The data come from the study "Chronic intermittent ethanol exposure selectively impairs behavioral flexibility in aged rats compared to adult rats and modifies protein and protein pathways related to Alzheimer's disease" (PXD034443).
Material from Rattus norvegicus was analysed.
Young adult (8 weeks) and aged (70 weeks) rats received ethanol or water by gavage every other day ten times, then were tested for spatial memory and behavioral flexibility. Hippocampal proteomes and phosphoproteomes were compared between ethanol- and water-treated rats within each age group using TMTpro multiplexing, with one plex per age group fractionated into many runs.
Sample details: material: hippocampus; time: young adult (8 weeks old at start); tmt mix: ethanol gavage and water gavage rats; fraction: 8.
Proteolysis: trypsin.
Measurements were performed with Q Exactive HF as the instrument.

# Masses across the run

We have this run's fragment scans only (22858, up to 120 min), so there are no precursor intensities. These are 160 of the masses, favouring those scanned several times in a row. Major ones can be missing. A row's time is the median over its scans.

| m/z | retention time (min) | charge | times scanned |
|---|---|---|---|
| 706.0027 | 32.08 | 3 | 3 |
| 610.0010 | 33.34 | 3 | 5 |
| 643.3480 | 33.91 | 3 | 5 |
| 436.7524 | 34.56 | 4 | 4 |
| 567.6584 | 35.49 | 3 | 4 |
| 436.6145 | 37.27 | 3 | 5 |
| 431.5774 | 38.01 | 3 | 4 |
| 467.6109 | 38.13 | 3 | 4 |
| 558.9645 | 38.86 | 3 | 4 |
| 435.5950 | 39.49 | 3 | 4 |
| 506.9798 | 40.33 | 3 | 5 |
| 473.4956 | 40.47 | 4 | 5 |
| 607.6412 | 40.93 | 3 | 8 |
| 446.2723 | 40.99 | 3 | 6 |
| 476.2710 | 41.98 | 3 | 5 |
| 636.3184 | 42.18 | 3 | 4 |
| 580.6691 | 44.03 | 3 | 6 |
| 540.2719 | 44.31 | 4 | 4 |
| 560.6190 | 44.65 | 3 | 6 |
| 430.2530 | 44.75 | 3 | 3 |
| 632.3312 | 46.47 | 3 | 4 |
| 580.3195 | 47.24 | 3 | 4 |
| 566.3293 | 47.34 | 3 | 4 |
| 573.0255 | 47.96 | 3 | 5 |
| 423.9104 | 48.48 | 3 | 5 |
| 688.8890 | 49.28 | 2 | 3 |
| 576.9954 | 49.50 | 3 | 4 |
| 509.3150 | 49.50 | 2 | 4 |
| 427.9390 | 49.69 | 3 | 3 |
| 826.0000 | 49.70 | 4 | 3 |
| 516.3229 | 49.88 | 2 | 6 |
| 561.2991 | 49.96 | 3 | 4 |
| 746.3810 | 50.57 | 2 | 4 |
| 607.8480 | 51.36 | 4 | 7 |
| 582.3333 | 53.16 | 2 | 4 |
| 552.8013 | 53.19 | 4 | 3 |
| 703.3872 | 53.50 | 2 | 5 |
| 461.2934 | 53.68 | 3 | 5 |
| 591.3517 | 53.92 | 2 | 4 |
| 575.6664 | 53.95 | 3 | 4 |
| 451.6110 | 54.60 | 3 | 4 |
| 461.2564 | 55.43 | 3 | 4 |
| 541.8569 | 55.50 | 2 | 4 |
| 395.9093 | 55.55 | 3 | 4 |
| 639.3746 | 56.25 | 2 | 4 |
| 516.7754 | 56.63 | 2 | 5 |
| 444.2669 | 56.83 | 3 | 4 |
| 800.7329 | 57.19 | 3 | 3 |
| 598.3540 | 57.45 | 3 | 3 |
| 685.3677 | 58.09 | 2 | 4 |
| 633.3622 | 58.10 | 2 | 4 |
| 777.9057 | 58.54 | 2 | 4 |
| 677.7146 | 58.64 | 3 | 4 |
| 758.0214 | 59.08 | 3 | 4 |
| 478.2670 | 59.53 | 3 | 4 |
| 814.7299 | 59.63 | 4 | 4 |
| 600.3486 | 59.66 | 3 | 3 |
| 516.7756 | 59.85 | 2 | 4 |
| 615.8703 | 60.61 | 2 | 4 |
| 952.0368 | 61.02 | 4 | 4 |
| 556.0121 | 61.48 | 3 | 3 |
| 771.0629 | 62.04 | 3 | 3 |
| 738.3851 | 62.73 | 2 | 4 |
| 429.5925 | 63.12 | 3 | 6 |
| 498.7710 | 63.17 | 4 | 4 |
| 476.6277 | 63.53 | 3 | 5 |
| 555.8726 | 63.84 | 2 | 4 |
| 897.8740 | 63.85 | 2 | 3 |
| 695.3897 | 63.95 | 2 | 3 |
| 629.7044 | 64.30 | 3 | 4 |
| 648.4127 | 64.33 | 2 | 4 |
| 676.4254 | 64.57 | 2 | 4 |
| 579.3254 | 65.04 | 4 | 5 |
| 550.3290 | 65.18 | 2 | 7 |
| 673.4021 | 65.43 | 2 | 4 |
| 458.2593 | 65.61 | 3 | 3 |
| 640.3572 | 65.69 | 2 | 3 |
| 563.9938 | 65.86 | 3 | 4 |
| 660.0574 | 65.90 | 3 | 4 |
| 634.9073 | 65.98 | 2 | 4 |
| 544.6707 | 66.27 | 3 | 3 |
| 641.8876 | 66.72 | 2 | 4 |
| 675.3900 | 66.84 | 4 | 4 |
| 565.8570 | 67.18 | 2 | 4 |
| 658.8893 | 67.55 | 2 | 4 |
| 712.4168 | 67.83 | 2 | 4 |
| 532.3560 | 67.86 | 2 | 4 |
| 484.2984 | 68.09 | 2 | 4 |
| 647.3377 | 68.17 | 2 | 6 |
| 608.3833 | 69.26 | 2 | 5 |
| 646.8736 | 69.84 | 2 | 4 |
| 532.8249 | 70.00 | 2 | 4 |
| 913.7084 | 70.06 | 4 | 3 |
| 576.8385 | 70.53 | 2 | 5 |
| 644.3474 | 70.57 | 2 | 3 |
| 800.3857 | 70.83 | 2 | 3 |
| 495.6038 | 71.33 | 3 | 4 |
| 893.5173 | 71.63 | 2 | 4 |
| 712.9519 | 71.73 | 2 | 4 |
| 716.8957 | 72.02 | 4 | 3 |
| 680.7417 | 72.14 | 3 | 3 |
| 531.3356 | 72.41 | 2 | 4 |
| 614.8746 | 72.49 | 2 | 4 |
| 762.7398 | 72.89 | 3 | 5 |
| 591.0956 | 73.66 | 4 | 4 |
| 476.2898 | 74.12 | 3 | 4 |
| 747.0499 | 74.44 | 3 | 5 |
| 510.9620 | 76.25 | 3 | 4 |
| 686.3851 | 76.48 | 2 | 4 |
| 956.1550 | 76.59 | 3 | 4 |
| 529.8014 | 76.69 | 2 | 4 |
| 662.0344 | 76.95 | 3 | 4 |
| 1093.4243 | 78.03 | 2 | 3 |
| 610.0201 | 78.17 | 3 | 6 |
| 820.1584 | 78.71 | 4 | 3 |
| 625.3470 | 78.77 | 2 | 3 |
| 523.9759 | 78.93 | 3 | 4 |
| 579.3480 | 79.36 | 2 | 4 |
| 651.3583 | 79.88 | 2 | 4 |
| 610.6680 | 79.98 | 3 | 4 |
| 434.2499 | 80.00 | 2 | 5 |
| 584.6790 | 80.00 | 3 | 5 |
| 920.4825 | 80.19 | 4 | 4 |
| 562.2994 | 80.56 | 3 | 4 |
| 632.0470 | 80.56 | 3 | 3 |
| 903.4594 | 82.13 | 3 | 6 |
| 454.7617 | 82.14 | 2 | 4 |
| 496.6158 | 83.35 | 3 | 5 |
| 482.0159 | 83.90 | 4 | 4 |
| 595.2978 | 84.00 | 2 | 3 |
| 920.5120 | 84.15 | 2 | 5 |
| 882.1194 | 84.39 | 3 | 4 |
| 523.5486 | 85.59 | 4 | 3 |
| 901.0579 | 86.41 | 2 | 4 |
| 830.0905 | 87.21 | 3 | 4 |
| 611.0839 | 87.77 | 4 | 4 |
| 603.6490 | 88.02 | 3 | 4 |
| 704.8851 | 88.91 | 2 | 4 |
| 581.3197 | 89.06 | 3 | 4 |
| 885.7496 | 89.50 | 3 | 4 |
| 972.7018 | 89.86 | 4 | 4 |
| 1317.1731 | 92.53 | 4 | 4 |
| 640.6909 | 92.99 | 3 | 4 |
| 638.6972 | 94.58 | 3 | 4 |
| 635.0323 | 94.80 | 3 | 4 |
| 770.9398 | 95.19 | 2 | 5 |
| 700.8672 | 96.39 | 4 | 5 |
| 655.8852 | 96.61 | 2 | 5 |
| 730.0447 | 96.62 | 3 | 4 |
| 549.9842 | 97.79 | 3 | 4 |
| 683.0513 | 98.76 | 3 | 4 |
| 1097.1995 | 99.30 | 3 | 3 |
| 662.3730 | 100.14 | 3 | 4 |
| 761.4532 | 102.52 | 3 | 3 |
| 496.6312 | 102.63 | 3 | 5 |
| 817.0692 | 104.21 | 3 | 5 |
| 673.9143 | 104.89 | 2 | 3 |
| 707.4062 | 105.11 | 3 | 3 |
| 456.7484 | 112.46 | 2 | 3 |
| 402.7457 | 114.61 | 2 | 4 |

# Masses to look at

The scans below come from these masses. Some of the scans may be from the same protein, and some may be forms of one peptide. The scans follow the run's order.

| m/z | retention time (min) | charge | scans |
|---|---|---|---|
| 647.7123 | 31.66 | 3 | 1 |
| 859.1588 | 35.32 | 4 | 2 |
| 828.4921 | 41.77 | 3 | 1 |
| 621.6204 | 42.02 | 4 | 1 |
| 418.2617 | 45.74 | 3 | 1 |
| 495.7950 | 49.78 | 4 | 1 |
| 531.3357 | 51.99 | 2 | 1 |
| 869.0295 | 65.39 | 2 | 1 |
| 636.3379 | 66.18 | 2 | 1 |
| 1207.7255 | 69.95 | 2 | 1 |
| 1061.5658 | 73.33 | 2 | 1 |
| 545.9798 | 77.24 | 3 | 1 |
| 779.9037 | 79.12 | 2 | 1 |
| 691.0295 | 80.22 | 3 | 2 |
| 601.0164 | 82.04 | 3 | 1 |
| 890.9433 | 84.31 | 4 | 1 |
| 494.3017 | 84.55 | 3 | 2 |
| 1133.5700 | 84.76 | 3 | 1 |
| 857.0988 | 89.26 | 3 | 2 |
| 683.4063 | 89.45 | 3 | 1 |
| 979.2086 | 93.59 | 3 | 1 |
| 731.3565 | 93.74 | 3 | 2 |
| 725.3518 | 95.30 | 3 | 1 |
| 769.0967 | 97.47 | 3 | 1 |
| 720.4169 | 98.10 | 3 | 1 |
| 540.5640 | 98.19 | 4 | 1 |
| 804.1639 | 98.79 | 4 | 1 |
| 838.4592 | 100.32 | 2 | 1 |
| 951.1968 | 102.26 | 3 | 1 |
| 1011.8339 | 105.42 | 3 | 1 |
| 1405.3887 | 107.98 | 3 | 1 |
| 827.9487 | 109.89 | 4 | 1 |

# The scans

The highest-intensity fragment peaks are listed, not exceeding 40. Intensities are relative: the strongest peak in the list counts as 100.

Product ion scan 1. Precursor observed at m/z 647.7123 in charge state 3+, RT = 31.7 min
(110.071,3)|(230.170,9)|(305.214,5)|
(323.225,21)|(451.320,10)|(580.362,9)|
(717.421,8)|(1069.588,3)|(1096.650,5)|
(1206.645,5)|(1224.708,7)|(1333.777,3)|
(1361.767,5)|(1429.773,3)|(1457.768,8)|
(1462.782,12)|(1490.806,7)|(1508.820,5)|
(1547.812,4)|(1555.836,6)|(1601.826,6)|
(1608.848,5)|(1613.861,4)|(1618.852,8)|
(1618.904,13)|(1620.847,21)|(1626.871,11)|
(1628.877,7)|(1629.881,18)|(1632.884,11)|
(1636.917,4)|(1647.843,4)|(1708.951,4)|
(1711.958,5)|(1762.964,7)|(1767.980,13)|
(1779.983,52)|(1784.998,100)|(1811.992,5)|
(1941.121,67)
Suggested sequence: none found

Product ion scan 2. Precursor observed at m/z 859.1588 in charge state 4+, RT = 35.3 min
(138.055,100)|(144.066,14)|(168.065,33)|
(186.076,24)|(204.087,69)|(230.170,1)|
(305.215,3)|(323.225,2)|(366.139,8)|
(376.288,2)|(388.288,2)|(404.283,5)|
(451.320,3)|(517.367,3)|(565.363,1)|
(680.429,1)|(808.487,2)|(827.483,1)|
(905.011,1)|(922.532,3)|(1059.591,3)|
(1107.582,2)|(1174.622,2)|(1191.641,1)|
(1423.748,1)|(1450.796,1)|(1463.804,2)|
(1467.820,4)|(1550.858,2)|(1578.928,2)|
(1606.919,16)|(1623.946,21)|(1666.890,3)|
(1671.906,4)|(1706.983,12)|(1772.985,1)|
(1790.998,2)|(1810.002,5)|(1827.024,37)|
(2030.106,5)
Suggested sequence: [+304.2071]-VIYQNHNK[+304.2071] carrying about 1810 Da of N-glycan of unsettled composition (very likely, 90%)
Protein: Neural cell adhesion molecule L1 (L1cam, Q05695)
Fragment matches: HexNAc fragment oxonium at 138.06; HexNAc oxonium at 204.09; Y1 at 1827.02; HexNAc-2H2O oxonium at 168.07; HexNAc-H2O oxonium at 186.08; Y0 at 1623.95; HexNAc fragment oxonium at 144.07; HexHexNAc oxonium at 366.14; Y2 at 2030.11; b1 at 404.28; b2 at 517.37; b5 at 922.53; y1 at 451.32; b6 at 1059.59; cleaved tag at 305.22; y6 at 1107.58; b4 at 808.49; a1 at 376.29; y2 at 565.36; b3 at 680.43

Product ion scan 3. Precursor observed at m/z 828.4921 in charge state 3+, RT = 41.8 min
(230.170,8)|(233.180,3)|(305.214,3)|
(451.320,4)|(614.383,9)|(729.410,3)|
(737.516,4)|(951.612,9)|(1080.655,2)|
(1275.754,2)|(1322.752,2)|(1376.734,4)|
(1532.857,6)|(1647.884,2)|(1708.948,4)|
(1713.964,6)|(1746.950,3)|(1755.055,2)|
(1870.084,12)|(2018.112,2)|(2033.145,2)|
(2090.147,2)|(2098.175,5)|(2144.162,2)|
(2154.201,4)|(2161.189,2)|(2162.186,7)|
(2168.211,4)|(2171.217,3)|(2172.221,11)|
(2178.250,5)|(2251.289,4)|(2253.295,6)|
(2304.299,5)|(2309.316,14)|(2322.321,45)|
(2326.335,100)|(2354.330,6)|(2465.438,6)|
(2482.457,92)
Suggested sequence: [+304.2071]-K[+304.2071]VDEQNK[+304.2071]DYK[+304.2071] (very likely, 90%)
Protein: Unconventional myosin-Va (Myo5a, Q9QYF3)
Fragment matches: b8 at 1870.08; y2 at 614.38; b3 at 951.61; y7 at 1532.86; b1 at 737.52; y1 at 451.32; cleaved tag at 305.21; y3 at 729.41; y9 at 1746.95; b6 at 1322.75; y5 at 1275.75; b7 at 1755.06; b4 at 1080.66; y8 at 1647.88; b9 at 2033.15

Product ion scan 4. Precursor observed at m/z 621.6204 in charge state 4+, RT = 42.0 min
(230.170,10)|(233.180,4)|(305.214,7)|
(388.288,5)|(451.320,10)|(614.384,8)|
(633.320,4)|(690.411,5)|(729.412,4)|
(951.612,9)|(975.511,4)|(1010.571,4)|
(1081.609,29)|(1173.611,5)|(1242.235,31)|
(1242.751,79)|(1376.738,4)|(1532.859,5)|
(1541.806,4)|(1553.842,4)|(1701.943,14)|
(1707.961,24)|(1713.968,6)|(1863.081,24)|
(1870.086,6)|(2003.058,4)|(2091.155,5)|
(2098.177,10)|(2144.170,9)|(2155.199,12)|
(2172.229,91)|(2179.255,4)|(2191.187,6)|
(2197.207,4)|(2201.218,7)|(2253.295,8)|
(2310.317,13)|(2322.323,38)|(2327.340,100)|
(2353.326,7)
Same neutral mass as scan 3, at another charge and at about the same time. Shared peaks include scan 3's b3, b8, y1, y2, y3 and y7.
Suggested sequence: [+304.2071]-K[+304.2071]VDEQNK[+304.2071]DYK[+304.2071] (very likely, 90%)
Protein: Unconventional myosin-Va (Myo5a, Q9QYF3)
Fragment matches: p(2+) at 1242.24; y1 at 451.32; b3 at 951.61; y2 at 614.38; cleaved tag at 305.21; b8 at 1870.09; y7 at 1532.86; y3 at 729.41

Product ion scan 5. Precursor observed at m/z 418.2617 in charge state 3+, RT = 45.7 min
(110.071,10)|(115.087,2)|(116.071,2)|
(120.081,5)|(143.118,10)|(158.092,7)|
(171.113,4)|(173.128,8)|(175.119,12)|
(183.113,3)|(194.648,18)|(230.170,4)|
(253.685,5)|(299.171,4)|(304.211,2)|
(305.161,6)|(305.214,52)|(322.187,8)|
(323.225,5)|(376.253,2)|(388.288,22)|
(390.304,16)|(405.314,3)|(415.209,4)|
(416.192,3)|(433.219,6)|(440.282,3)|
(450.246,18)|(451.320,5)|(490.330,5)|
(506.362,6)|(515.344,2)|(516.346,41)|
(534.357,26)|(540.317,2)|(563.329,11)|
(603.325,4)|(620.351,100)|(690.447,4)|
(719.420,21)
Suggested sequence: K[+304.2071]TVGLQFR (toss-up, 60%); [+304.2071]-KTVGLQFR (toss-up, 40%)
The doubt is over which residue is modified.
Protein: Unconventional myosin-Va (Myo5a, Q9QYF3)
Fragment matches under the best match: y5 at 620.35; cleaved tag at 305.21; b2-18 at 516.35; b2 at 534.36; y6 at 719.42; y3 at 450.25; y1 at 175.12; y4 at 563.33; internal GL-28 at 143.12; y2 at 322.19; y1-17 at 158.09; a2 at 506.36; y3-17 at 433.22; y2-17 at 305.16; immonium F at 120.08; internal GLQ at 299.17; y5-17 at 603.33; internal GL at 171.11; b4 at 690.45; a1 at 405.31

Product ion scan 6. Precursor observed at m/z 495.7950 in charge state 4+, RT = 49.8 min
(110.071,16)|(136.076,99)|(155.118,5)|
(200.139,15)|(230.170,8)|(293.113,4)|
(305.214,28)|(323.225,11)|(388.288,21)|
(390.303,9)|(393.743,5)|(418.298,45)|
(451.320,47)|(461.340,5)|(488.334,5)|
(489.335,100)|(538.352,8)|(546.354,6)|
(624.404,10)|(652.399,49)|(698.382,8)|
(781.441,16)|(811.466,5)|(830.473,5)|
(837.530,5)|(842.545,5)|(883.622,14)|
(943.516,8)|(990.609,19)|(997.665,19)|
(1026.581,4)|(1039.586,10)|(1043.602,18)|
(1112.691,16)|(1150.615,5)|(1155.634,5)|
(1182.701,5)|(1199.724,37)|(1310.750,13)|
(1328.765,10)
Suggested sequence: [+304.2071]-LAYESDNK[+304.2071]K[+304.2071] (near certain, 99%)
Protein: Tetratricopeptide repeat domain 19 (Ttc19, A0ABK0LKK9)
Fragment matches: b2 at 489.34; immonium Y at 136.08; b3 at 652.40; y1 at 451.32; b1 at 418.30; y5 at 1199.72; cleaved tag at 305.21; y3 at 997.67; b4 at 781.44; y4 at 1112.69; y2 at 883.62; y6-18 at 1310.75; a3 at 624.40; y6 at 1328.77; a1 at 390.30; a2 at 461.34; y5-17 at 1182.70; internal YE at 293.11

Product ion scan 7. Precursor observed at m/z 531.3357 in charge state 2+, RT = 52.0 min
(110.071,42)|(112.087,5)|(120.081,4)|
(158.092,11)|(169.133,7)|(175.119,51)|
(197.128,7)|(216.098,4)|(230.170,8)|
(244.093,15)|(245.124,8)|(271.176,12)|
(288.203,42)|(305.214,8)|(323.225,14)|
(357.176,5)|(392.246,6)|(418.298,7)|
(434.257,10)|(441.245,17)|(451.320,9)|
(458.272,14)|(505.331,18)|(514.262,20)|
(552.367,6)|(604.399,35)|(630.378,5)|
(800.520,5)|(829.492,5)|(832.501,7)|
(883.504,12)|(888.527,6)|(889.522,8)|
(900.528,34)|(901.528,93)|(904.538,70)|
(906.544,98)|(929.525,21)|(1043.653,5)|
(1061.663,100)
Suggested sequence: [+304.2071]-SIVPVSR (near certain, 98%)
Protein: Protein XRP2 (Rp2, A6JZU2)
Fragment matches: p at 1061.66; y1 at 175.12; b3 at 604.40; b2 at 505.33; y4-17 at 441.25; y4 at 458.27; y1-17 at 158.09; y2-17 at 245.12; cleaved tag at 305.21; b1 at 392.25; b5 at 800.52; immonium R-17 at 112.09

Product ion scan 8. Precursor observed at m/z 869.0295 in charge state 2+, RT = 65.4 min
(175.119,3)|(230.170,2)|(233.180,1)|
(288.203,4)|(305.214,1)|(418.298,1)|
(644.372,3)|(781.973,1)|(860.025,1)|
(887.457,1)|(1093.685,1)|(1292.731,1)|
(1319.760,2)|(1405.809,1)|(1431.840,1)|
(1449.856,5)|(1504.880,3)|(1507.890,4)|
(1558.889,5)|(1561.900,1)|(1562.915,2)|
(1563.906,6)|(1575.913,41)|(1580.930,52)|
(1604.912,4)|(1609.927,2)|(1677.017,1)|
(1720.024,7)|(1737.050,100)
Suggested sequence: [+304.2071]-LK[+304.2071]NELNELR (very likely, 90%)
Protein: Unconventional myosin-Va (Myo5a, Q9QYF3)
Fragment matches: p at 1737.05; b7 at 1449.86; y2 at 288.20; y1 at 175.12; y5 at 644.37; y8 at 1319.76; y7 at 887.46; b7-18 at 1431.84; b4 at 1093.69; b1 at 418.30; p-18(2+) at 860.03; cleaved tag at 305.21; b8(2+) at 781.97

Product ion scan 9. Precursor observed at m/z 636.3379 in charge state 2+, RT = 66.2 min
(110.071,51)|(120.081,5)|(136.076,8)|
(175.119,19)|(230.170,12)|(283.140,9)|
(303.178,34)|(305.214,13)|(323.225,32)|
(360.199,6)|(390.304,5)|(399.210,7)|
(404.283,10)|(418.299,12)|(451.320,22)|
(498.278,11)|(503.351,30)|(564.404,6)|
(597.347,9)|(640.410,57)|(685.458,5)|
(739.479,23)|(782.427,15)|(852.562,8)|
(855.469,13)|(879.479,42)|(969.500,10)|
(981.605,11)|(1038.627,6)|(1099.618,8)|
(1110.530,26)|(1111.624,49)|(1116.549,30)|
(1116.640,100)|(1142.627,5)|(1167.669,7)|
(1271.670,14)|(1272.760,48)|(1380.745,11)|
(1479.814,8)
Suggested sequence: [+304.2071]-LYSWDQR (long shot, 35%)
Protein: Protein XRP2 (Rp2, A6JZU2), if the peptide is right
Fragment matches: a3 at 640.41; y2 at 303.18; y1 at 175.12; p at 1271.67; cleaved tag at 305.21; b1 at 418.30; b5 at 969.50; immonium Y at 136.08; a1 at 390.30

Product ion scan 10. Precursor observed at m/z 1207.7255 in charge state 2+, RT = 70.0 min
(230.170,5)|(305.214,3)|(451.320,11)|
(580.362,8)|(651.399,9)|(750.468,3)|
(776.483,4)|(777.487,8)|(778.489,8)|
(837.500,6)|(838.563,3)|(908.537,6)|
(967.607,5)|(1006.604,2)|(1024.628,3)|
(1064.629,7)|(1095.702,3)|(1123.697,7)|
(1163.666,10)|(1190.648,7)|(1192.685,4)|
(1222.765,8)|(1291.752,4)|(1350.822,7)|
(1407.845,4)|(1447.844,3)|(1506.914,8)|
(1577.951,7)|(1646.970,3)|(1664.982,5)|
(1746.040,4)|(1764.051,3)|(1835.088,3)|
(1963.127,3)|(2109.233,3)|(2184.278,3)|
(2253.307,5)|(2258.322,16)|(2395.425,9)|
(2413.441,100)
Suggested sequence: [+304.2071]-TK[+304.2071]EGVVQGVASVAEK[+304.2071] (near certain, 99%)
Protein: Beta-synuclein (Sncb, Q63754)
Fragment matches: y1 at 451.32; y3 at 651.40; b6 at 1222.77; b9 at 1506.91; y2 at 580.36; b5 at 1123.70; b7 at 1350.82; b10 at 1577.95; y8 at 1064.63; y6 at 908.54; y5 at 837.50; b11 at 1664.98; b3 at 967.61; b8 at 1407.85; y9 at 1192.69; y10 at 1291.75; b12-18 at 1746.04; b13 at 1835.09; y12 at 1447.84; cleaved tag at 305.21; a5 at 1095.70; b12 at 1764.05; b11-18 at 1646.97; b4 at 1024.63; b2 at 838.56; y4 at 750.47

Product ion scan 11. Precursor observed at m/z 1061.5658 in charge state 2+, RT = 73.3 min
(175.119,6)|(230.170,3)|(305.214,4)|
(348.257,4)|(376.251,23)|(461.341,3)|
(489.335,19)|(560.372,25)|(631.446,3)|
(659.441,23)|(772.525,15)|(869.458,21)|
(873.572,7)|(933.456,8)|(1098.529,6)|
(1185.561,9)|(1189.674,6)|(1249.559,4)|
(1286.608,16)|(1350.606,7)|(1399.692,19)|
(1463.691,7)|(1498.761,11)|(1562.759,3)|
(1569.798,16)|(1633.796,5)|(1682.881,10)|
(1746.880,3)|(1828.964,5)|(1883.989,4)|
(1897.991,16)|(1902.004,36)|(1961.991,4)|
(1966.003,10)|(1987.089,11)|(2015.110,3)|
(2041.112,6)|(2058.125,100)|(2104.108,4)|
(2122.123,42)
Suggested sequence: [+304.2071]-AIAVLTSGGDAQGM[+15.9949]NAAVR (very likely, 90%)
Protein: a variant or close relative of ATP-dependent 6-phosphofructokinase, muscle type (Pfkm, P47858)
Fragment matches: p at 2122.12; b3 at 560.37; b4 at 659.44; b1 at 376.25; y9-64 at 869.46; y15-64 at 1399.69; b2 at 489.34; y17-64 at 1569.80; y14-64 at 1286.61; b5 at 772.53; y16-64 at 1498.76; y18-64 at 1682.88; y13-64 at 1185.56; y9 at 933.46; y15 at 1463.69; y14 at 1350.61; b6 at 873.57; b10 at 1189.67; y1 at 175.12; y12-64 at 1098.53; y17 at 1633.80; a1 at 348.26; y13 at 1249.56; cleaved tag at 305.21; y16 at 1562.76; a4 at 631.45; y18 at 1746.88; a2 at 461.34

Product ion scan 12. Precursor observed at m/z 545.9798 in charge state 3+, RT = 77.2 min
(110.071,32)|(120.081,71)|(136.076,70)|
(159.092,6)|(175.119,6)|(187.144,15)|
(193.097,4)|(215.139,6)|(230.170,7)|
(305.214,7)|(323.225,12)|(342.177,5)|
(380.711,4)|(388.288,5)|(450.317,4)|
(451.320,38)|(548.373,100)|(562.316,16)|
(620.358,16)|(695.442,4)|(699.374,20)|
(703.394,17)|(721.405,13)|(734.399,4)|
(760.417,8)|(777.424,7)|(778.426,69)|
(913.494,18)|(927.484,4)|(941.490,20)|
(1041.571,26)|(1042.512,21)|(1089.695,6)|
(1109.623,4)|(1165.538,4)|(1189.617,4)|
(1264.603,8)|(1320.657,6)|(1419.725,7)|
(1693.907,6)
Suggested sequence: [+304.2071]-TDVTGYFPK[+304.2071] (near certain, 99%)
Protein: Lysosomal alpha-glucosidase (Gaa, Q6P7A9)
Fragment matches: y2 at 548.37; immonium F at 120.08; immonium Y at 136.08; b5 at 778.43; y1 at 451.32; b6 at 941.49; a6 at 913.49; b4-18 at 703.39; b3 at 620.36; b4 at 721.41; b5-18 at 760.42; cleaved tag at 305.21; y3 at 695.44

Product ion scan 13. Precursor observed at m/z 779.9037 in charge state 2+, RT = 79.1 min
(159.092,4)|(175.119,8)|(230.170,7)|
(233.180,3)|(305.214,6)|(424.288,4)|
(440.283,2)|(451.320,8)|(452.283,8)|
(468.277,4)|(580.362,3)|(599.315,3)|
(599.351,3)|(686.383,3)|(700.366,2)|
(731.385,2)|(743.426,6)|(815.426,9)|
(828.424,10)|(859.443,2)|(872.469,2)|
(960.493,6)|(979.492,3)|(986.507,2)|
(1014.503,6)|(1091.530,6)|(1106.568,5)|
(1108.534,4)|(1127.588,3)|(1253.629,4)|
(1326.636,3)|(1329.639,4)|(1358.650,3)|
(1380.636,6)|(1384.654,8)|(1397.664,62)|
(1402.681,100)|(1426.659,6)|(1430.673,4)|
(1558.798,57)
Suggested sequence: [+304.2071]-YMTQWIQER (very likely, 90%)
Protein: Glycerophosphocholine cholinephosphodiesterase ENPP6 (Enpp6, B0BND0)
Fragment matches: p at 1558.80; b4 at 828.42; y1 at 175.12; cleaved tag at 305.21; y8 at 1091.53; y7 at 960.49; b5 at 1014.50; b1 at 468.28; immonium W at 159.09; b2 at 599.32; b6 at 1127.59; y6 at 859.44; b3 at 700.37; a1 at 440.28; y5 at 731.39; a5 at 986.51

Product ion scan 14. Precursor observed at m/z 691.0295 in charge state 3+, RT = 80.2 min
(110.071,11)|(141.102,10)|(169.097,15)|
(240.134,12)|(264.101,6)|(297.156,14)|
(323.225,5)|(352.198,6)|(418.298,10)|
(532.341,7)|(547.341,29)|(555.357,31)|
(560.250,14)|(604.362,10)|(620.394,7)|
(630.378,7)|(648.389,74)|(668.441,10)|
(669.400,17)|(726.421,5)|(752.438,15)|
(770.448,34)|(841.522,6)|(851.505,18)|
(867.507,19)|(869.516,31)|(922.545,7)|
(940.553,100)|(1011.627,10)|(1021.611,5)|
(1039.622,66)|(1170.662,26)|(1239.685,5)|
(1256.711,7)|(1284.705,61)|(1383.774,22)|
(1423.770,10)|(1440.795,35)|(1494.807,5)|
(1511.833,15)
Suggested sequence: [+304.2071]-GGLHTVAVMNVGAPAAGMN (near certain, 99%)
Protein: ATP-dependent 6-phosphofructokinase, muscle type (Pfkm, P47858)
Fragment matches: b7 at 940.55; b8 at 1039.62; b10 at 1284.71; b12 at 1440.80; b5 at 770.45; b6 at 869.52; b9 at 1170.66; b11 at 1383.77; b6-18 at 851.51; b4 at 669.40; internal AP at 169.10; b13 at 1511.83; b5-18 at 752.44; internal GAPA at 297.16; y6 at 560.25; internal APA at 240.13; immonium H at 110.07; internal AP-28 at 141.10; a8 at 1011.63; b12-17 at 1423.77; b7-18 at 922.55; b3 at 532.34; a10 at 1256.71; y2 at 264.10; a6 at 841.52; internal LHT at 352.20; b13-17 at 1494.81; b8-18 at 1021.61

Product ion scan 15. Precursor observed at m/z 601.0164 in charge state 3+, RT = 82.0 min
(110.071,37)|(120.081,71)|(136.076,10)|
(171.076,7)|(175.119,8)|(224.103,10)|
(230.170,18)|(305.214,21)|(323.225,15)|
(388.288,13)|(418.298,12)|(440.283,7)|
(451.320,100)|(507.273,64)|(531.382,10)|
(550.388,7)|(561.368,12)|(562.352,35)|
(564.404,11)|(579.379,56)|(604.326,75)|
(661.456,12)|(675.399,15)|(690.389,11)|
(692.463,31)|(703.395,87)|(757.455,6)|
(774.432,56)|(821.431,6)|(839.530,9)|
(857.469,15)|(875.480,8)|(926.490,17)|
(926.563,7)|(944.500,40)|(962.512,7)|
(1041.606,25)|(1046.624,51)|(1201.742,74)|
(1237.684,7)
Suggested sequence: [+304.2071]-SDPVATSFLQK[+304.2071] (near certain, 99%)
Protein: Rap guanine nucleotide exchange factor 3 (Rapgef3, Q9Z1C8)
Fragment matches: y1 at 451.32; b4 at 703.40; b3 at 604.33; immonium F at 120.08; b2 at 507.27; b5 at 774.43; y2 at 579.38; b7-18 at 944.50; y2-17 at 562.35; y3 at 692.46; cleaved tag at 305.21; a4 at 675.40; b6-18 at 857.47; y2-18 at 561.37; y4 at 839.53; b6 at 875.48; b7 at 962.51; y5 at 926.56

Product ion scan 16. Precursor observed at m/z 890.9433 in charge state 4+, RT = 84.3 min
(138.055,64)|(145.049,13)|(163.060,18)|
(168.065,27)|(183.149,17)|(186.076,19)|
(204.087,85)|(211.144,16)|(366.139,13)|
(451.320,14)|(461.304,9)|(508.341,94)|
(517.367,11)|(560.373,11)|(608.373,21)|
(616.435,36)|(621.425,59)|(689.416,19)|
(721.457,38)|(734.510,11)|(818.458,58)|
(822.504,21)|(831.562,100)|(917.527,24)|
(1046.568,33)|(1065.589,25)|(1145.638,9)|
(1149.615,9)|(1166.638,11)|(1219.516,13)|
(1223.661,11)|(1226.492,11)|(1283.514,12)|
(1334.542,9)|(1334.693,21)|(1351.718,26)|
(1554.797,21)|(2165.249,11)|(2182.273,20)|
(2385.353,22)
Suggested sequence: [+304.2071]-GVFITN[+1378.4757]ETGQPLIGK[+304.2071] (very likely, 90%)
Protein: Lysosomal alpha-glucosidase (Gaa, Q6P7A9)
Fragment matches: y5 at 831.56; y2 at 508.34; HexNAc oxonium at 204.09; HexNAc fragment oxonium at 138.06; y3 at 621.43; b4 at 721.46; HexNAc-2H2O oxonium at 168.07; b10 at 1351.72; b7 at 1065.59; Y1 at 2385.35; b3 at 608.37; b5 at 822.50; b10-17 at 1334.69; Y0 at 2182.27; HexNAc-H2O oxonium at 186.08; internal PL-28 at 183.15; internal PL at 211.14; y1 at 451.32; HexHexNAc oxonium at 366.14; b9 at 1223.66; b8 at 1166.64; y4 at 734.51; b8-17 at 1149.62; b2 at 461.30

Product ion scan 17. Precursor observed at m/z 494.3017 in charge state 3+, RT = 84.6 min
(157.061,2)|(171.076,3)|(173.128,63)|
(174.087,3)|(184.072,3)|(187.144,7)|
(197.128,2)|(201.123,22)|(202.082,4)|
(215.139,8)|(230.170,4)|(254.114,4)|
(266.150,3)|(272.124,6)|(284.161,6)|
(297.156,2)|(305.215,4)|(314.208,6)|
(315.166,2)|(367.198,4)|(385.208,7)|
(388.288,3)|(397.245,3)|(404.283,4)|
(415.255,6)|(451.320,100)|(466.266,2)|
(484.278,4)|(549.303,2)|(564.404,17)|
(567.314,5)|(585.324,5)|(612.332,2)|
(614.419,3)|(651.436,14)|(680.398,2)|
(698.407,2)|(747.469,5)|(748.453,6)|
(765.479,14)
Suggested sequence: SLLTSTINSIK[+304.2071] (near certain, 99%)
Protein: Unconventional myosin-Va (Myo5a, Q9QYF3)
Fragment matches: y1 at 451.32; a2 at 173.13; b2 at 201.12; y2 at 564.40; y3 at 651.44; y4 at 765.48; internal LT at 215.14; internal LT-28 at 187.14; b4 at 415.26; y4-17 at 748.45; b3 at 314.21; y4-18 at 747.47; b6-18 at 585.32; cleaved tag at 305.22; internal NS at 202.08; b5-18 at 484.28; b4-18 at 397.25; internal NS-28 at 174.09; internal NS-18 at 184.07; internal INS-18 at 297.16; internal INS at 315.17; internal LT-18 at 197.13; b7-18 at 698.41

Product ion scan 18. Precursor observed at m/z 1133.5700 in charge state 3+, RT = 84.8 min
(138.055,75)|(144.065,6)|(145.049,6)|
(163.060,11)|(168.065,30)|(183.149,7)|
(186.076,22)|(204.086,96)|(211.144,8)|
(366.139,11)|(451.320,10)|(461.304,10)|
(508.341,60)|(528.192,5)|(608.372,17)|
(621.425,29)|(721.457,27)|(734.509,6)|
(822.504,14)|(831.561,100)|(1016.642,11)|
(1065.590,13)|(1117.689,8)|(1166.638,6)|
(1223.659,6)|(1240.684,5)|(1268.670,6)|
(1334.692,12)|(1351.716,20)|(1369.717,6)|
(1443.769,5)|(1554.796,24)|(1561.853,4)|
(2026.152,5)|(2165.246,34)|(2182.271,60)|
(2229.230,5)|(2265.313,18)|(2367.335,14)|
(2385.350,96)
Suggested sequence: [+304.2071]-GVFITN[+1216.4229]ETGQPLIGK[+304.2071] (very likely, 90%)
Protein: Lysosomal alpha-glucosidase (Gaa, Q6P7A9)
Fragment matches: y5 at 831.56; Y1 at 2385.35; HexNAc oxonium at 204.09; HexNAc fragment oxonium at 138.06; Y0 at 2182.27; y2 at 508.34; HexNAc-2H2O oxonium at 168.07; y3 at 621.43; b4 at 721.46; HexNAc-H2O oxonium at 186.08; b10 at 1351.72; b3 at 608.37; b5 at 822.50; b7 at 1065.59; b10-17 at 1334.69; HexHexNAc oxonium at 366.14; y7 at 1016.64; y1 at 451.32; b2 at 461.30; y8 at 1117.69; internal PL at 211.14; internal PL-28 at 183.15; b8 at 1166.64; b9 at 1223.66; HexNAc fragment oxonium at 144.07; y4 at 734.51; Hex2HexNAc oxonium at 528.19; b12 at 1561.85

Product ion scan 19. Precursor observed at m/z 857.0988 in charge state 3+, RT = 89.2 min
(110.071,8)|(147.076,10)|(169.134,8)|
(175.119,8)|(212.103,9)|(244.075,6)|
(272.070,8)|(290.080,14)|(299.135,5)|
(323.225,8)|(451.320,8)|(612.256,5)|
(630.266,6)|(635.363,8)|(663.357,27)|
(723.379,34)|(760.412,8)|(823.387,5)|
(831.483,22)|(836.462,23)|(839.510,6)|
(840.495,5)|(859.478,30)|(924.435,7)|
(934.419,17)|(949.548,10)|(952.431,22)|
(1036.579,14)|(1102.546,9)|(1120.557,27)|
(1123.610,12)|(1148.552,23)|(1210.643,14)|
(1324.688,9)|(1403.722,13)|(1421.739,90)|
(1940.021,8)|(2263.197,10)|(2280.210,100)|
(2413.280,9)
Suggested sequence: EC[+57.0215]PSRPPQPVPNSSSLLGSLFGSR (near certain, 99%)
Protein: IQ motif and Sec7 domain ArfGEF 1 (Iqsec1, A0ABK0M7V6)
Fragment matches: y22 at 2280.21; y14 at 1421.74; y7 at 723.38; internal PSRPPQ at 663.36; a10 at 1120.56; b10 at 1148.55; y8 at 836.46; b8 at 952.43; b8-18 at 934.42; y12 at 1210.64; b2 at 290.08; y10 at 1036.58; y14-18 at 1403.72; y11 at 1123.61; y22-17 at 2263.20; y9 at 949.55; internal PN at 212.10; y13 at 1324.69; b2-18 at 272.07; y19 at 1940.02; y1 at 175.12; a8 at 924.44; b5 at 630.27; b5-18 at 612.26; internal PNS at 299.14

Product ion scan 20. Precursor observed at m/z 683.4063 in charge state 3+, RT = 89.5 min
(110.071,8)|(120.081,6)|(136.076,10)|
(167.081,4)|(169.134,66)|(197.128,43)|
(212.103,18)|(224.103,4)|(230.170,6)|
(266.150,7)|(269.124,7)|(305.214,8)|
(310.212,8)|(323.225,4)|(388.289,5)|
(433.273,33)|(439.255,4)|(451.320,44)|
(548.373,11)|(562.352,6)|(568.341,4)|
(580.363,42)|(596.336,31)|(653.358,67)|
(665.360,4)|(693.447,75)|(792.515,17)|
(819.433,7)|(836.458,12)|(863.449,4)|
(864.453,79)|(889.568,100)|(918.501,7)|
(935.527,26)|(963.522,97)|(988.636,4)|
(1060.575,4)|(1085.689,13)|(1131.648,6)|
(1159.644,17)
Suggested sequence: [+304.2071]-QYGPNVPVPVLEK[+304.2071] (near certain, 99%)
Protein: von Willebrand factor A domain-containing protein 8 (Vwa8, A0A0G2K3W1)
Fragment matches: y5 at 889.57; b6 at 963.52; b5 at 864.45; y3 at 693.45; b3 at 653.36; internal VP-28 at 169.13; y1 at 451.32; internal VP at 197.13; y2 at 580.36; b1 at 433.27; b2 at 596.34; a6 at 935.53; internal PN at 212.10; b8 at 1159.64; y4 at 792.52; y7 at 1085.69; a5 at 836.46; immonium Y at 136.08; internal PVL at 310.21; cleaved tag at 305.21; internal GPN at 269.12; y2-18 at 562.35; a8 at 1131.65; b7 at 1060.58; a2 at 568.34; y6 at 988.64; internal PVLE at 439.26

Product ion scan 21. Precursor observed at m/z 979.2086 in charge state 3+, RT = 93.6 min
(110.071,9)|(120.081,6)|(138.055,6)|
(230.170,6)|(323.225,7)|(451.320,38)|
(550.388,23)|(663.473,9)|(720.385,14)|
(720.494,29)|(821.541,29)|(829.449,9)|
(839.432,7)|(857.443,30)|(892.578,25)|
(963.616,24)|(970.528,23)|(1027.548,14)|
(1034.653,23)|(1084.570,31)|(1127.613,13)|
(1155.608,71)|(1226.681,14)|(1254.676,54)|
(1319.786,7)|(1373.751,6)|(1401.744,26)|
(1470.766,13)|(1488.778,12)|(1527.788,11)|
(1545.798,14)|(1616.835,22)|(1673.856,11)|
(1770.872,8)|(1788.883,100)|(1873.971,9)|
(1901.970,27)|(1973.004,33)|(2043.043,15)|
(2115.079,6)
Suggested sequence: [+304.2071]-EQASHLGGAVFSGAGN[+0.9840]IAAATGLVK[+304.2071] (near certain, 99%)
Protein: Beta-synuclein (Sncb, Q63754)
Fragment matches: b16 at 1788.88; b9 at 1155.61; b10 at 1254.68; y1 at 451.32; b18 at 1973.00; b8 at 1084.57; b5 at 857.44; y4 at 720.49; y5 at 821.54; b17 at 1901.97; b11 at 1401.74; y6 at 892.58; y7 at 963.62; y8 at 1034.65; b6 at 970.53; y2 at 550.39; b14 at 1616.84; b4 at 720.39; a10 at 1226.68; b7 at 1027.55; b13 at 1545.80; b12-18 at 1470.77; a9 at 1127.61; b12 at 1488.78; b13-18 at 1527.79; b15 at 1673.86; a5 at 829.45; a17 at 1873.97; y3 at 663.47; immonium H at 110.07; b16-18 at 1770.87; b5-18 at 839.43; y11 at 1319.79; a11 at 1373.75; b20 at 2115.08; immonium F at 120.08

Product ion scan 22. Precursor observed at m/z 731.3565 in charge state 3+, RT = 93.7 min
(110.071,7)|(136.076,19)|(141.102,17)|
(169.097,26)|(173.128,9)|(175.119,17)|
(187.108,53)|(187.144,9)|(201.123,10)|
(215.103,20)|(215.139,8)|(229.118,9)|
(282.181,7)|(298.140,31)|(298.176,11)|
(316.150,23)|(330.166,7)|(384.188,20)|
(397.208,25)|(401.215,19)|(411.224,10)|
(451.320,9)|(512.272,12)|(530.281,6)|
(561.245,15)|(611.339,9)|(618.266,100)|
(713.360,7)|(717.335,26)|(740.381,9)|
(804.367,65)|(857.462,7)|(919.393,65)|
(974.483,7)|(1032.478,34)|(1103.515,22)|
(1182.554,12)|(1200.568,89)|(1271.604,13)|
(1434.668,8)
Suggested sequence: DVTLTVEYAPALDSVGC[+57.0215]PER (near certain, 99%)
Protein: Intercellular adhesion molecule 5 (Icam5, D4A435)
Fragment matches: y5 at 618.27; y11 at 1200.57; y7 at 804.37; y8 at 919.39; a2 at 187.11; y9 at 1032.48; b3-18 at 298.14; internal AP at 169.10; y6 at 717.34; internal PALD at 397.21; b3 at 316.15; y10 at 1103.52; b2 at 215.10; y3-17 at 384.19; y3 at 401.22; immonium Y at 136.08; internal AP-28 at 141.10; y1 at 175.12; y4 at 561.25; y12 at 1271.60; y11-18 at 1182.55; b5-18 at 512.27; b4-18 at 411.22; internal VT at 201.12; internal VE at 229.12; b7-18 at 740.38; b6-18 at 611.34; internal TL-28 at 187.14; internal VT-28 at 173.13; internal TL at 215.14; y13 at 1434.67; internal TVE at 330.17; b9-18 at 974.48; internal PAL at 282.18; b5 at 530.28

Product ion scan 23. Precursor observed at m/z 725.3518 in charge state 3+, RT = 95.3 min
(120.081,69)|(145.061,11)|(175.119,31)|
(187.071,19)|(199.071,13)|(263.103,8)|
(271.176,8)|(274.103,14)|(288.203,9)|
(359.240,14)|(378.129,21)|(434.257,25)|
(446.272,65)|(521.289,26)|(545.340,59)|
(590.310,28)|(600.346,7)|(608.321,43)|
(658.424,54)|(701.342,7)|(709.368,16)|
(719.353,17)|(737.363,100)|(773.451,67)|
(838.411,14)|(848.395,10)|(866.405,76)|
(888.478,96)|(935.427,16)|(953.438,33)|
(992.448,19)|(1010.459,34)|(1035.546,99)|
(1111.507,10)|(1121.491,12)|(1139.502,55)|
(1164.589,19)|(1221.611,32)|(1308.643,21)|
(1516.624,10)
Suggested sequence: [+304.2071]-ESSEESGEFDDLVSALR (near certain, 99%)
Protein: Disheveled-associated activator of morphogenesis 1 (Daam1, A0A8I6GM04)
Fragment matches: b4 at 737.36; y9 at 1035.55; y8 at 888.48; b5 at 866.41; immonium F at 120.08; y7 at 773.45; y4 at 446.27; y5 at 545.34; b8 at 1139.50; y6 at 658.42; b3 at 608.32; b7 at 1010.46; b6 at 953.44; y11 at 1221.61; y1 at 175.12; b3-18 at 590.31; b2 at 521.29; b1 at 434.26; internal FDD at 378.13; y12 at 1308.64; b7-18 at 992.45; y10 at 1164.59; internal GE at 187.07; y13(2+) at 719.35; b6-18 at 935.43; a4 at 709.37; internal ESG at 274.10; y3 at 359.24; a5 at 838.41; b8-18 at 1121.49; internal SG at 145.06; a8 at 1111.51; b5-18 at 848.40; b11 at 1516.62; y2 at 288.20; internal FD at 263.10; y2-17 at 271.18

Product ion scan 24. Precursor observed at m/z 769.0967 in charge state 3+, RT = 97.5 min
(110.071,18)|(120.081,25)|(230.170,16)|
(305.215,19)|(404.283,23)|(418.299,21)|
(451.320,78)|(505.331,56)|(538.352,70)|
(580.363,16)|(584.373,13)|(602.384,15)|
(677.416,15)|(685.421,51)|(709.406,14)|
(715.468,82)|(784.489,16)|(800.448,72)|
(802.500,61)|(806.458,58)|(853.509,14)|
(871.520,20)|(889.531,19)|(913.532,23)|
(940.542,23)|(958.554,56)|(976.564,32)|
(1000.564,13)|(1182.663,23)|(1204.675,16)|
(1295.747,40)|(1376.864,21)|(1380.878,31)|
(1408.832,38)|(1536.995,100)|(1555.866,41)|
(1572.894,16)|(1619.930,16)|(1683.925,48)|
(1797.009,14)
Suggested sequence: [+304.2071]-VTPLSSSLDTSLDFSK[+304.2071] (near certain, 99%)
Protein: Similar to UV radiation resistance associated, isoform CRA_d (Uvrag, A6I6F4)
Fragment matches: b4 at 715.47; y1 at 451.32; y4 at 800.45; y2 at 538.35; b5 at 802.50; b7-18 at 958.55; b2 at 505.33; y3 at 685.42; b7 at 976.56; immonium F at 120.08; y5 at 913.53; b1 at 404.28; b6-18 at 871.52; b6 at 889.53; cleaved tag at 305.22; b9 at 1204.68; b5-18 at 784.49; b3 at 602.38; y6 at 1000.56; b3-18 at 584.37

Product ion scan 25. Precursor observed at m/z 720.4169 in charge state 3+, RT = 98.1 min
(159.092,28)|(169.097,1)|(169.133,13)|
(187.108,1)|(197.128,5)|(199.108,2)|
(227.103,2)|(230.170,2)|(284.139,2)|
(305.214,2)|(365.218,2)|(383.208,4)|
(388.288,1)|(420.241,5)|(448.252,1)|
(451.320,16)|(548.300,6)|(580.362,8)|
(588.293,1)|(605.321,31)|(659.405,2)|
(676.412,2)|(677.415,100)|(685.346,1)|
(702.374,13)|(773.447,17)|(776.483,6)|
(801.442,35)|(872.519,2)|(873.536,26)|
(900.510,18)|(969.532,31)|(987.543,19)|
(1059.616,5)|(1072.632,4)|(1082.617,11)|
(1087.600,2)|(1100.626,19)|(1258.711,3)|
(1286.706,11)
Suggested sequence: [+304.2071]-DQGPVVSLWPVPEK[+304.2071] (near certain, 99%)
Protein: Glycerophosphocholine cholinephosphodiesterase ENPP6 (Enpp6, B0BND0)
Fragment matches: y3 at 677.42; b5 at 801.44; b7-18 at 969.53; b3 at 605.32; immonium W at 159.09; y5 at 873.54; b7 at 987.54; b8 at 1100.63; b6 at 900.51; a5 at 773.45; y1 at 451.32; b4 at 702.37; internal PV-28 at 169.13; b9 at 1286.71; b8-18 at 1082.62; y2 at 580.36; y4 at 776.48; b2 at 548.30; b1 at 420.24; internal PV at 197.13; y6 at 1059.62; a8 at 1072.63; internal WPV at 383.21; a9 at 1258.71; internal PE-28 at 199.11; cleaved tag at 305.21; internal WP at 284.14; internal PE at 227.10; a6 at 872.52; y3-18 at 659.41; internal VS-18 at 169.10; b3-17 at 588.29; internal VS at 187.11; b4-17 at 685.35

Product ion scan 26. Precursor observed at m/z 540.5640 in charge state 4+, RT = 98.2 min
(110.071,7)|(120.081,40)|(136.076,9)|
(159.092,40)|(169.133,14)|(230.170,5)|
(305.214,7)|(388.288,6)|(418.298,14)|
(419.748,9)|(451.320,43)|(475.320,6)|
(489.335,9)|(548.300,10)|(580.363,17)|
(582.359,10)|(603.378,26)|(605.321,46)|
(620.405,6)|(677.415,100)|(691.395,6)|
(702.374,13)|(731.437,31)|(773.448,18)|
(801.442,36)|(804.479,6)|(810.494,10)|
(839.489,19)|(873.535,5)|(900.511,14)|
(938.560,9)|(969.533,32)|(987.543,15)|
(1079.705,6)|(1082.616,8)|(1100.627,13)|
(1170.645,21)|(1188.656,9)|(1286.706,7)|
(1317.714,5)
The same neutral mass as scan 25, in a different charge state and at about the same time. Recurring here: that scan's b6, b7, b8, b9, y1, y2, y3 and y5.
Suggested sequence: [+304.2071]-DQGPVVSLWPVPEK[+304.2071] (near certain, 99%)
Protein: Glycerophosphocholine cholinephosphodiesterase ENPP6 (Enpp6, B0BND0)
Fragment matches: y3 at 677.42; b3 at 605.32; y1 at 451.32; immonium W at 159.09; b5 at 801.44; b7-18 at 969.53; a5 at 773.45; y2 at 580.36; b7 at 987.54; b6 at 900.51; b4 at 702.37; b8 at 1100.63; b2 at 548.30; b8-18 at 1082.62; b9 at 1286.71; cleaved tag at 305.21; y5 at 873.54

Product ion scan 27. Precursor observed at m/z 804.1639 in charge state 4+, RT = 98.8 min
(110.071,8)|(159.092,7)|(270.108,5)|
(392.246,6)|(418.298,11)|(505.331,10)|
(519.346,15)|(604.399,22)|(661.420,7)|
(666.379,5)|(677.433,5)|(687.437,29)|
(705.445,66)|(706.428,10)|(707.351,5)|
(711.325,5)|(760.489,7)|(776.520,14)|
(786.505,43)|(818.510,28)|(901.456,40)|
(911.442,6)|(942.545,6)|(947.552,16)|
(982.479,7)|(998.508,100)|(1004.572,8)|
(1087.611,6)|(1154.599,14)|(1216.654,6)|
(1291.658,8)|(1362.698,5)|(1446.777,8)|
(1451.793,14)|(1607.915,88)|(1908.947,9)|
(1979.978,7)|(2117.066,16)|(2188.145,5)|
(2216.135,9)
Suggested sequence: [+304.2071]-ITWLEGTEASLSC[+57.0215]VAHGVPPPSVSC[+57.0215]VR (near certain, 99%)
Protein: Intercellular adhesion molecule 5 (Icam5, D4A435)
Fragment matches: y9 at 998.51; y8 at 901.46; b4 at 818.51; b5 at 947.55; b17 at 2117.07; b2 at 519.35; y11 at 1154.60; b1 at 418.30; y18 at 1908.95; b18 at 2216.14; immonium H at 110.07; y12 at 1291.66; b6 at 1004.57; immonium W at 159.09; y19 at 1979.98; b8-18 at 1216.65; b7-18 at 1087.61; y6 at 707.35; a3 at 677.43; a18 at 2188.15; y13 at 1362.70

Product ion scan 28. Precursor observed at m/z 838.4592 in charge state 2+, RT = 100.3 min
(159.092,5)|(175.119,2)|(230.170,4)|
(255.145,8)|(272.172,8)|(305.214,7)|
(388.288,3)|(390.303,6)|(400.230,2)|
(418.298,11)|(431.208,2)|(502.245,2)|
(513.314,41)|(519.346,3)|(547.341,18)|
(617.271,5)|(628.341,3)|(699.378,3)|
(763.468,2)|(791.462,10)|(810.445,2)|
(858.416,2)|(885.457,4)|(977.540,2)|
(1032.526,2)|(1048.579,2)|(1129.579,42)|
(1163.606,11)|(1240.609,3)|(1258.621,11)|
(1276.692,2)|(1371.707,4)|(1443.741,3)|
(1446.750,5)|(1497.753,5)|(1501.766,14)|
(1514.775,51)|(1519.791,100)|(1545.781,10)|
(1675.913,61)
Suggested sequence: [+304.2071]-LEPFWADLQPR (near certain, 99%)
Protein: Intercellular adhesion molecule 5 (Icam5, D4A435)
Fragment matches: p at 1675.91; y9 at 1129.58; y4 at 513.31; b2 at 547.34; b1 at 418.30; b7 at 1163.61; y10 at 1258.62; b4 at 791.46; y2-17 at 255.15; y2 at 272.17; cleaved tag at 305.21; a1 at 390.30; immonium W at 159.09; internal PFWAD at 617.27; y7 at 885.46; a2 at 519.35; y5 at 628.34; y10-18 at 1240.61; y6 at 699.38; y1 at 175.12; b5 at 977.54; y8 at 1032.53; a4 at 763.47; y3 at 400.23; b6 at 1048.58; b8 at 1276.69; internal PFW at 431.21; internal PFWA at 502.25

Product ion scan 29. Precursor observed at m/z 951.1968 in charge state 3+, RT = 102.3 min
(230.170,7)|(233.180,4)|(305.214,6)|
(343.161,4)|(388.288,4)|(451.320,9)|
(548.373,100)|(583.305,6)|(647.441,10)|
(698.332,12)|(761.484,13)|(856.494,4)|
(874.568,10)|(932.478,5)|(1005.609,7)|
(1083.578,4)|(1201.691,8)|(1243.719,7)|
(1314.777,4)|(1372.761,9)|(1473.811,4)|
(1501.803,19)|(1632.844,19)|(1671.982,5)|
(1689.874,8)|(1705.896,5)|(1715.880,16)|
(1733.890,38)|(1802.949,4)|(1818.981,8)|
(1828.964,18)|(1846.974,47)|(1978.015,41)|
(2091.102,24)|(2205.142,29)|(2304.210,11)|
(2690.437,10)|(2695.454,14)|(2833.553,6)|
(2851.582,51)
Suggested sequence: [+304.2071]-YDDLK[+304.2071]EEMTLMLNVPK[+304.2071] (near certain, 99%)
Protein: Unconventional myosin-Va (Myo5a, Q9QYF3)
Fragment matches: y2 at 548.37; p at 2851.58; b10 at 1846.97; b11 at 1978.02; b9 at 1733.89; b13 at 2205.14; b12 at 2091.10; b7 at 1501.80; b8 at 1632.84; b10-18 at 1828.96; b9-18 at 1715.88; y4 at 761.48; b3 at 698.33; b14 at 2304.21; y3 at 647.44; y5 at 874.57; y1 at 451.32; b6 at 1372.76; a10 at 1818.98; b5 at 1243.72; y6 at 1005.61; cleaved tag at 305.21; b2 at 583.31; a9 at 1705.90; a7 at 1473.81

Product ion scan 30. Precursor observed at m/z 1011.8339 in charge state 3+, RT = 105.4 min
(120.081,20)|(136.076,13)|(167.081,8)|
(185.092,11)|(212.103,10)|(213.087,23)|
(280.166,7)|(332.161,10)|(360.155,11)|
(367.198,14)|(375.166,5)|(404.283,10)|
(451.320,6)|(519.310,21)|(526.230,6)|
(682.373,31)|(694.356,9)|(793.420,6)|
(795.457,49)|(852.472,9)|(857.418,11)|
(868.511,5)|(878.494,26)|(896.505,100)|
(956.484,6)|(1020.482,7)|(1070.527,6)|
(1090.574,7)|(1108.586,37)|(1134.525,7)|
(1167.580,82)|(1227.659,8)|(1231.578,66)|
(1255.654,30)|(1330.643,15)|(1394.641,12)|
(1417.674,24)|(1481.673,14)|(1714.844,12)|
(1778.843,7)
Suggested sequence: [+304.2071]-VDYLTPDFPSLSYPNYYTLM[+15.9949]TGR (near certain, 99%)
Protein: Glycerophosphocholine cholinephosphodiesterase ENPP6 (Enpp6, B0BND0)
Fragment matches: b5 at 896.51; y10-64 at 1167.58; y10 at 1231.58; b4 at 795.46; b7 at 1108.59; b3 at 682.37; b8 at 1255.65; b5-18 at 878.49; y12-64 at 1417.67; internal PD at 213.09; b2 at 519.31; immonium F at 120.08; y11-64 at 1330.64; y12 at 1481.67; immonium Y at 136.08; y15-64 at 1714.84; y11 at 1394.64; internal PDF at 360.16; y7 at 857.42; internal PS at 185.09; internal FPS at 332.16; internal PN at 212.10; b1 at 404.28; y6 at 694.36; internal PS-18 at 167.08; a8 at 1227.66; b7-18 at 1090.57; y8 at 1020.48; y9 at 1134.53; y15 at 1778.84; y7-64 at 793.42; y9-64 at 1070.53; y8-64 at 956.48; internal YPN at 375.17; a5 at 868.51

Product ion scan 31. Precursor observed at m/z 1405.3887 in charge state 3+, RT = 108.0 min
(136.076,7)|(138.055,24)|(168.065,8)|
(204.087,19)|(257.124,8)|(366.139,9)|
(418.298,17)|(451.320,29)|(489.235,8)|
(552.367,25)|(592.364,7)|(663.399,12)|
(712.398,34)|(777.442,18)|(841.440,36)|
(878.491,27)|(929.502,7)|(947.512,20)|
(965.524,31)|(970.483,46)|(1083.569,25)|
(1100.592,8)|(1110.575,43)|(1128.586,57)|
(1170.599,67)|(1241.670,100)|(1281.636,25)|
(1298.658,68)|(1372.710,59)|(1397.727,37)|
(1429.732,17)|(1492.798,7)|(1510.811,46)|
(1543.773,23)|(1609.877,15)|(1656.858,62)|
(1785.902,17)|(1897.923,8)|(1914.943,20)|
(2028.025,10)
Suggested sequence: [+304.2071]-LSSANTSYLMGNLEEISSFQQVLVQSLEEC[+57.0215]TK[+304.2071] (near certain, 99%)
Protein: Rho guanine nucleotide exchange factor 7 (Arhgef7, O55043)
Fragment matches: b9 at 1241.67; y8 at 1298.66; y7 at 1170.60; b13 at 1656.86; b10 at 1372.71; b8 at 1128.59; y5 at 970.48; y10 at 1510.81; b8-18 at 1110.58; y9 at 1397.73; y4 at 841.44; y3 at 712.40; b7 at 965.52; y1 at 451.32; b6 at 878.49; y6 at 1083.57; y8-17 at 1281.64; y2 at 552.37; b12 at 1543.77; b15 at 1914.94; b7-18 at 947.51; b5 at 777.44; b14 at 1785.90; b11 at 1429.73; b1 at 418.30; y11 at 1609.88; b4 at 663.40; b16 at 2028.03; a8 at 1100.59; internal QQ at 257.12; b15-17 at 1897.92; immonium Y at 136.08; y10-18 at 1492.80; b3 at 592.36

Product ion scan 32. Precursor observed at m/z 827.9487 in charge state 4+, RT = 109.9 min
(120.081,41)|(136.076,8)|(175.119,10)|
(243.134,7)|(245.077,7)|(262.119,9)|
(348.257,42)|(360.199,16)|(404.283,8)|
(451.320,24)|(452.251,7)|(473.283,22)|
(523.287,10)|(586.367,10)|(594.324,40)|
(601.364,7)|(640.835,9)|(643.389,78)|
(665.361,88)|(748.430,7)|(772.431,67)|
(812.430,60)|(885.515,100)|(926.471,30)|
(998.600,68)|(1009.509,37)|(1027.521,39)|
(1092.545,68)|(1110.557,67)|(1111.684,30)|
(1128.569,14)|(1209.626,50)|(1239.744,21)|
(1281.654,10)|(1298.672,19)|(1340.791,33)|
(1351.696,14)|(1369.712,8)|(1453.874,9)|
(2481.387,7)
Suggested sequence: [+304.2071]-M[+15.9949]AAAFNTTVAALEDELTQLILEGLINAR (near certain, 99%)
Protein: G protein pathway suppressor 1 (Gps1, A0ABK0M6P2)
Fragment matches: y8 at 885.52; b4 at 665.36; y6 at 643.39; y9 at 998.60; b8-18 at 1110.56; y7 at 772.43; b5 at 812.43; b9-18 at 1209.63; immonium F at 120.08; b3 at 594.32; b7 at 1027.52; b7-18 at 1009.51; y12 at 1340.79; y10 at 1111.68; b6 at 926.47; y4 at 473.28; y11 at 1239.74; b10 at 1298.67; y3 at 360.20; b11-18 at 1351.70; b8 at 1128.57; b2 at 523.29; b10-17 at 1281.65; y1 at 175.12; y5 at 586.37; internal FN at 262.12; y13 at 1453.87; b11 at 1369.71; b5-64 at 748.43; internal LE at 243.13; internal ED at 245.08; b1 at 452.25; b4-64 at 601.36

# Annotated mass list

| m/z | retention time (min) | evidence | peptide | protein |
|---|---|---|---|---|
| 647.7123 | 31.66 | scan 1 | unassigned | - |
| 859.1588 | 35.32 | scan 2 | [+304.2071]-VIYQNHNK[+304.2071] carrying about 1810 Da of N-glycan of unsettled composition | L1cam |
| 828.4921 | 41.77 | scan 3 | [+304.2071]-K[+304.2071]VDEQNK[+304.2071]DYK[+304.2071] | Myo5a |
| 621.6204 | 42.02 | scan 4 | [+304.2071]-K[+304.2071]VDEQNK[+304.2071]DYK[+304.2071] | Myo5a |
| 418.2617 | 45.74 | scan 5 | K[+304.2071]TVGLQFR (site uncertain) | Myo5a |
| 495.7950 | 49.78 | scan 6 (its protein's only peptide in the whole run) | [+304.2071]-LAYESDNK[+304.2071]K[+304.2071] | Ttc19 (rests on one peptide) |
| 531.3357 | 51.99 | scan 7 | [+304.2071]-SIVPVSR | Rp2 |
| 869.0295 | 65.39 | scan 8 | [+304.2071]-LK[+304.2071]NELNELR | Myo5a |
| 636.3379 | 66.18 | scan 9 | [+304.2071]-LYSWDQR (only a guess) | Rp2, if the peptide is right |
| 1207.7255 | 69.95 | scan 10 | [+304.2071]-TK[+304.2071]EGVVQGVASVAEK[+304.2071] | Sncb |
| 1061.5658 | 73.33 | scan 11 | [+304.2071]-AIAVLTSGGDAQGM[+15.9949]NAAVR | a variant or close relative of Pfkm |
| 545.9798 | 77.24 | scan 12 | [+304.2071]-TDVTGYFPK[+304.2071] | Gaa |
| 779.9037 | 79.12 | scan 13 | [+304.2071]-YMTQWIQER | Enpp6 |
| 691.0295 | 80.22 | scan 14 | [+304.2071]-GGLHTVAVMNVGAPAAGMN | Pfkm |
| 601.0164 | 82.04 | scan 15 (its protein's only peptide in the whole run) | [+304.2071]-SDPVATSFLQK[+304.2071] | Rapgef3 (rests on one peptide) |
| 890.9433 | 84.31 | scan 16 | [+304.2071]-GVFITN[+1378.4757]ETGQPLIGK[+304.2071] | Gaa |
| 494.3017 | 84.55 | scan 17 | SLLTSTINSIK[+304.2071] | Myo5a |
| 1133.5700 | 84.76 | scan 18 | [+304.2071]-GVFITN[+1216.4229]ETGQPLIGK[+304.2071] | Gaa |
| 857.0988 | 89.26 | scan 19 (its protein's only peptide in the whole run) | EC[+57.0215]PSRPPQPVPNSSSLLGSLFGSR | Iqsec1 (rests on one peptide) |
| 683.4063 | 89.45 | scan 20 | [+304.2071]-QYGPNVPVPVLEK[+304.2071] | Vwa8 |
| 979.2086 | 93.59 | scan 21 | [+304.2071]-EQASHLGGAVFSGAGN[+0.9840]IAAATGLVK[+304.2071] | Sncb |
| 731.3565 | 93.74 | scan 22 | DVTLTVEYAPALDSVGC[+57.0215]PER | Icam5 |
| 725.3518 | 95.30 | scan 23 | [+304.2071]-ESSEESGEFDDLVSALR | Daam1 |
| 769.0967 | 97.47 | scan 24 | [+304.2071]-VTPLSSSLDTSLDFSK[+304.2071] | Uvrag |
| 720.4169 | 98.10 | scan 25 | [+304.2071]-DQGPVVSLWPVPEK[+304.2071] | Enpp6 |
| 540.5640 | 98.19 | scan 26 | [+304.2071]-DQGPVVSLWPVPEK[+304.2071] | Enpp6 |
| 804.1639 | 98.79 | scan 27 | [+304.2071]-ITWLEGTEASLSC[+57.0215]VAHGVPPPSVSC[+57.0215]VR | Icam5 |
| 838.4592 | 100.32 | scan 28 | [+304.2071]-LEPFWADLQPR | Icam5 |
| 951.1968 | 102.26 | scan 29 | [+304.2071]-YDDLK[+304.2071]EEMTLMLNVPK[+304.2071] | Myo5a |
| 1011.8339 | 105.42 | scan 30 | [+304.2071]-VDYLTPDFPSLSYPNYYTLM[+15.9949]TGR | Enpp6 |
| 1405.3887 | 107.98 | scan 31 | [+304.2071]-LSSANTSYLMGNLEEISSFQQVLVQSLEEC[+57.0215]TK[+304.2071] | Arhgef7 |
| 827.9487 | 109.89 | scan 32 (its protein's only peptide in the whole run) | [+304.2071]-M[+15.9949]AAAFNTTVAALEDELTQLILEGLINAR | Gps1 (rests on one peptide) |

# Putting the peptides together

- Scans 3, 4, 5, 8, 17 and 29: 5 peptides of Unconventional myosin-Va (Myo5a, Q9QYF3). These scans cover residues 633-640, 935-944, 1092-1107, 1218-1226 and 1504-1514 of its 1828 residues.
- Scans 10 and 21: 2 peptides of Beta-synuclein (Sncb, Q63754). These scans cover residues 44-58 and 61-85 of its 137 residues.
- Scans 11 and 14: 2 peptides of ATP-dependent 6-phosphofructokinase, muscle type (Pfkm, P47858) or of its close relatives.
- Scans 12, 16 and 18: 2 peptides of Lysosomal alpha-glucosidase (Gaa, Q6P7A9). These scans cover residues 465-479 and 761-769 of its 953 residues.
- Scans 13, 25, 26 and 30: 3 peptides of Glycerophosphocholine cholinephosphodiesterase ENPP6 (Enpp6, B0BND0). These scans cover residues 60-82, 219-227 and 269-282 of its 440 residues.
- Scans 22, 27 and 28: 3 peptides of Intercellular adhesion molecule 5 (Icam5, D4A435). These scans cover residues 31-41 and 482-528 of its 917 residues.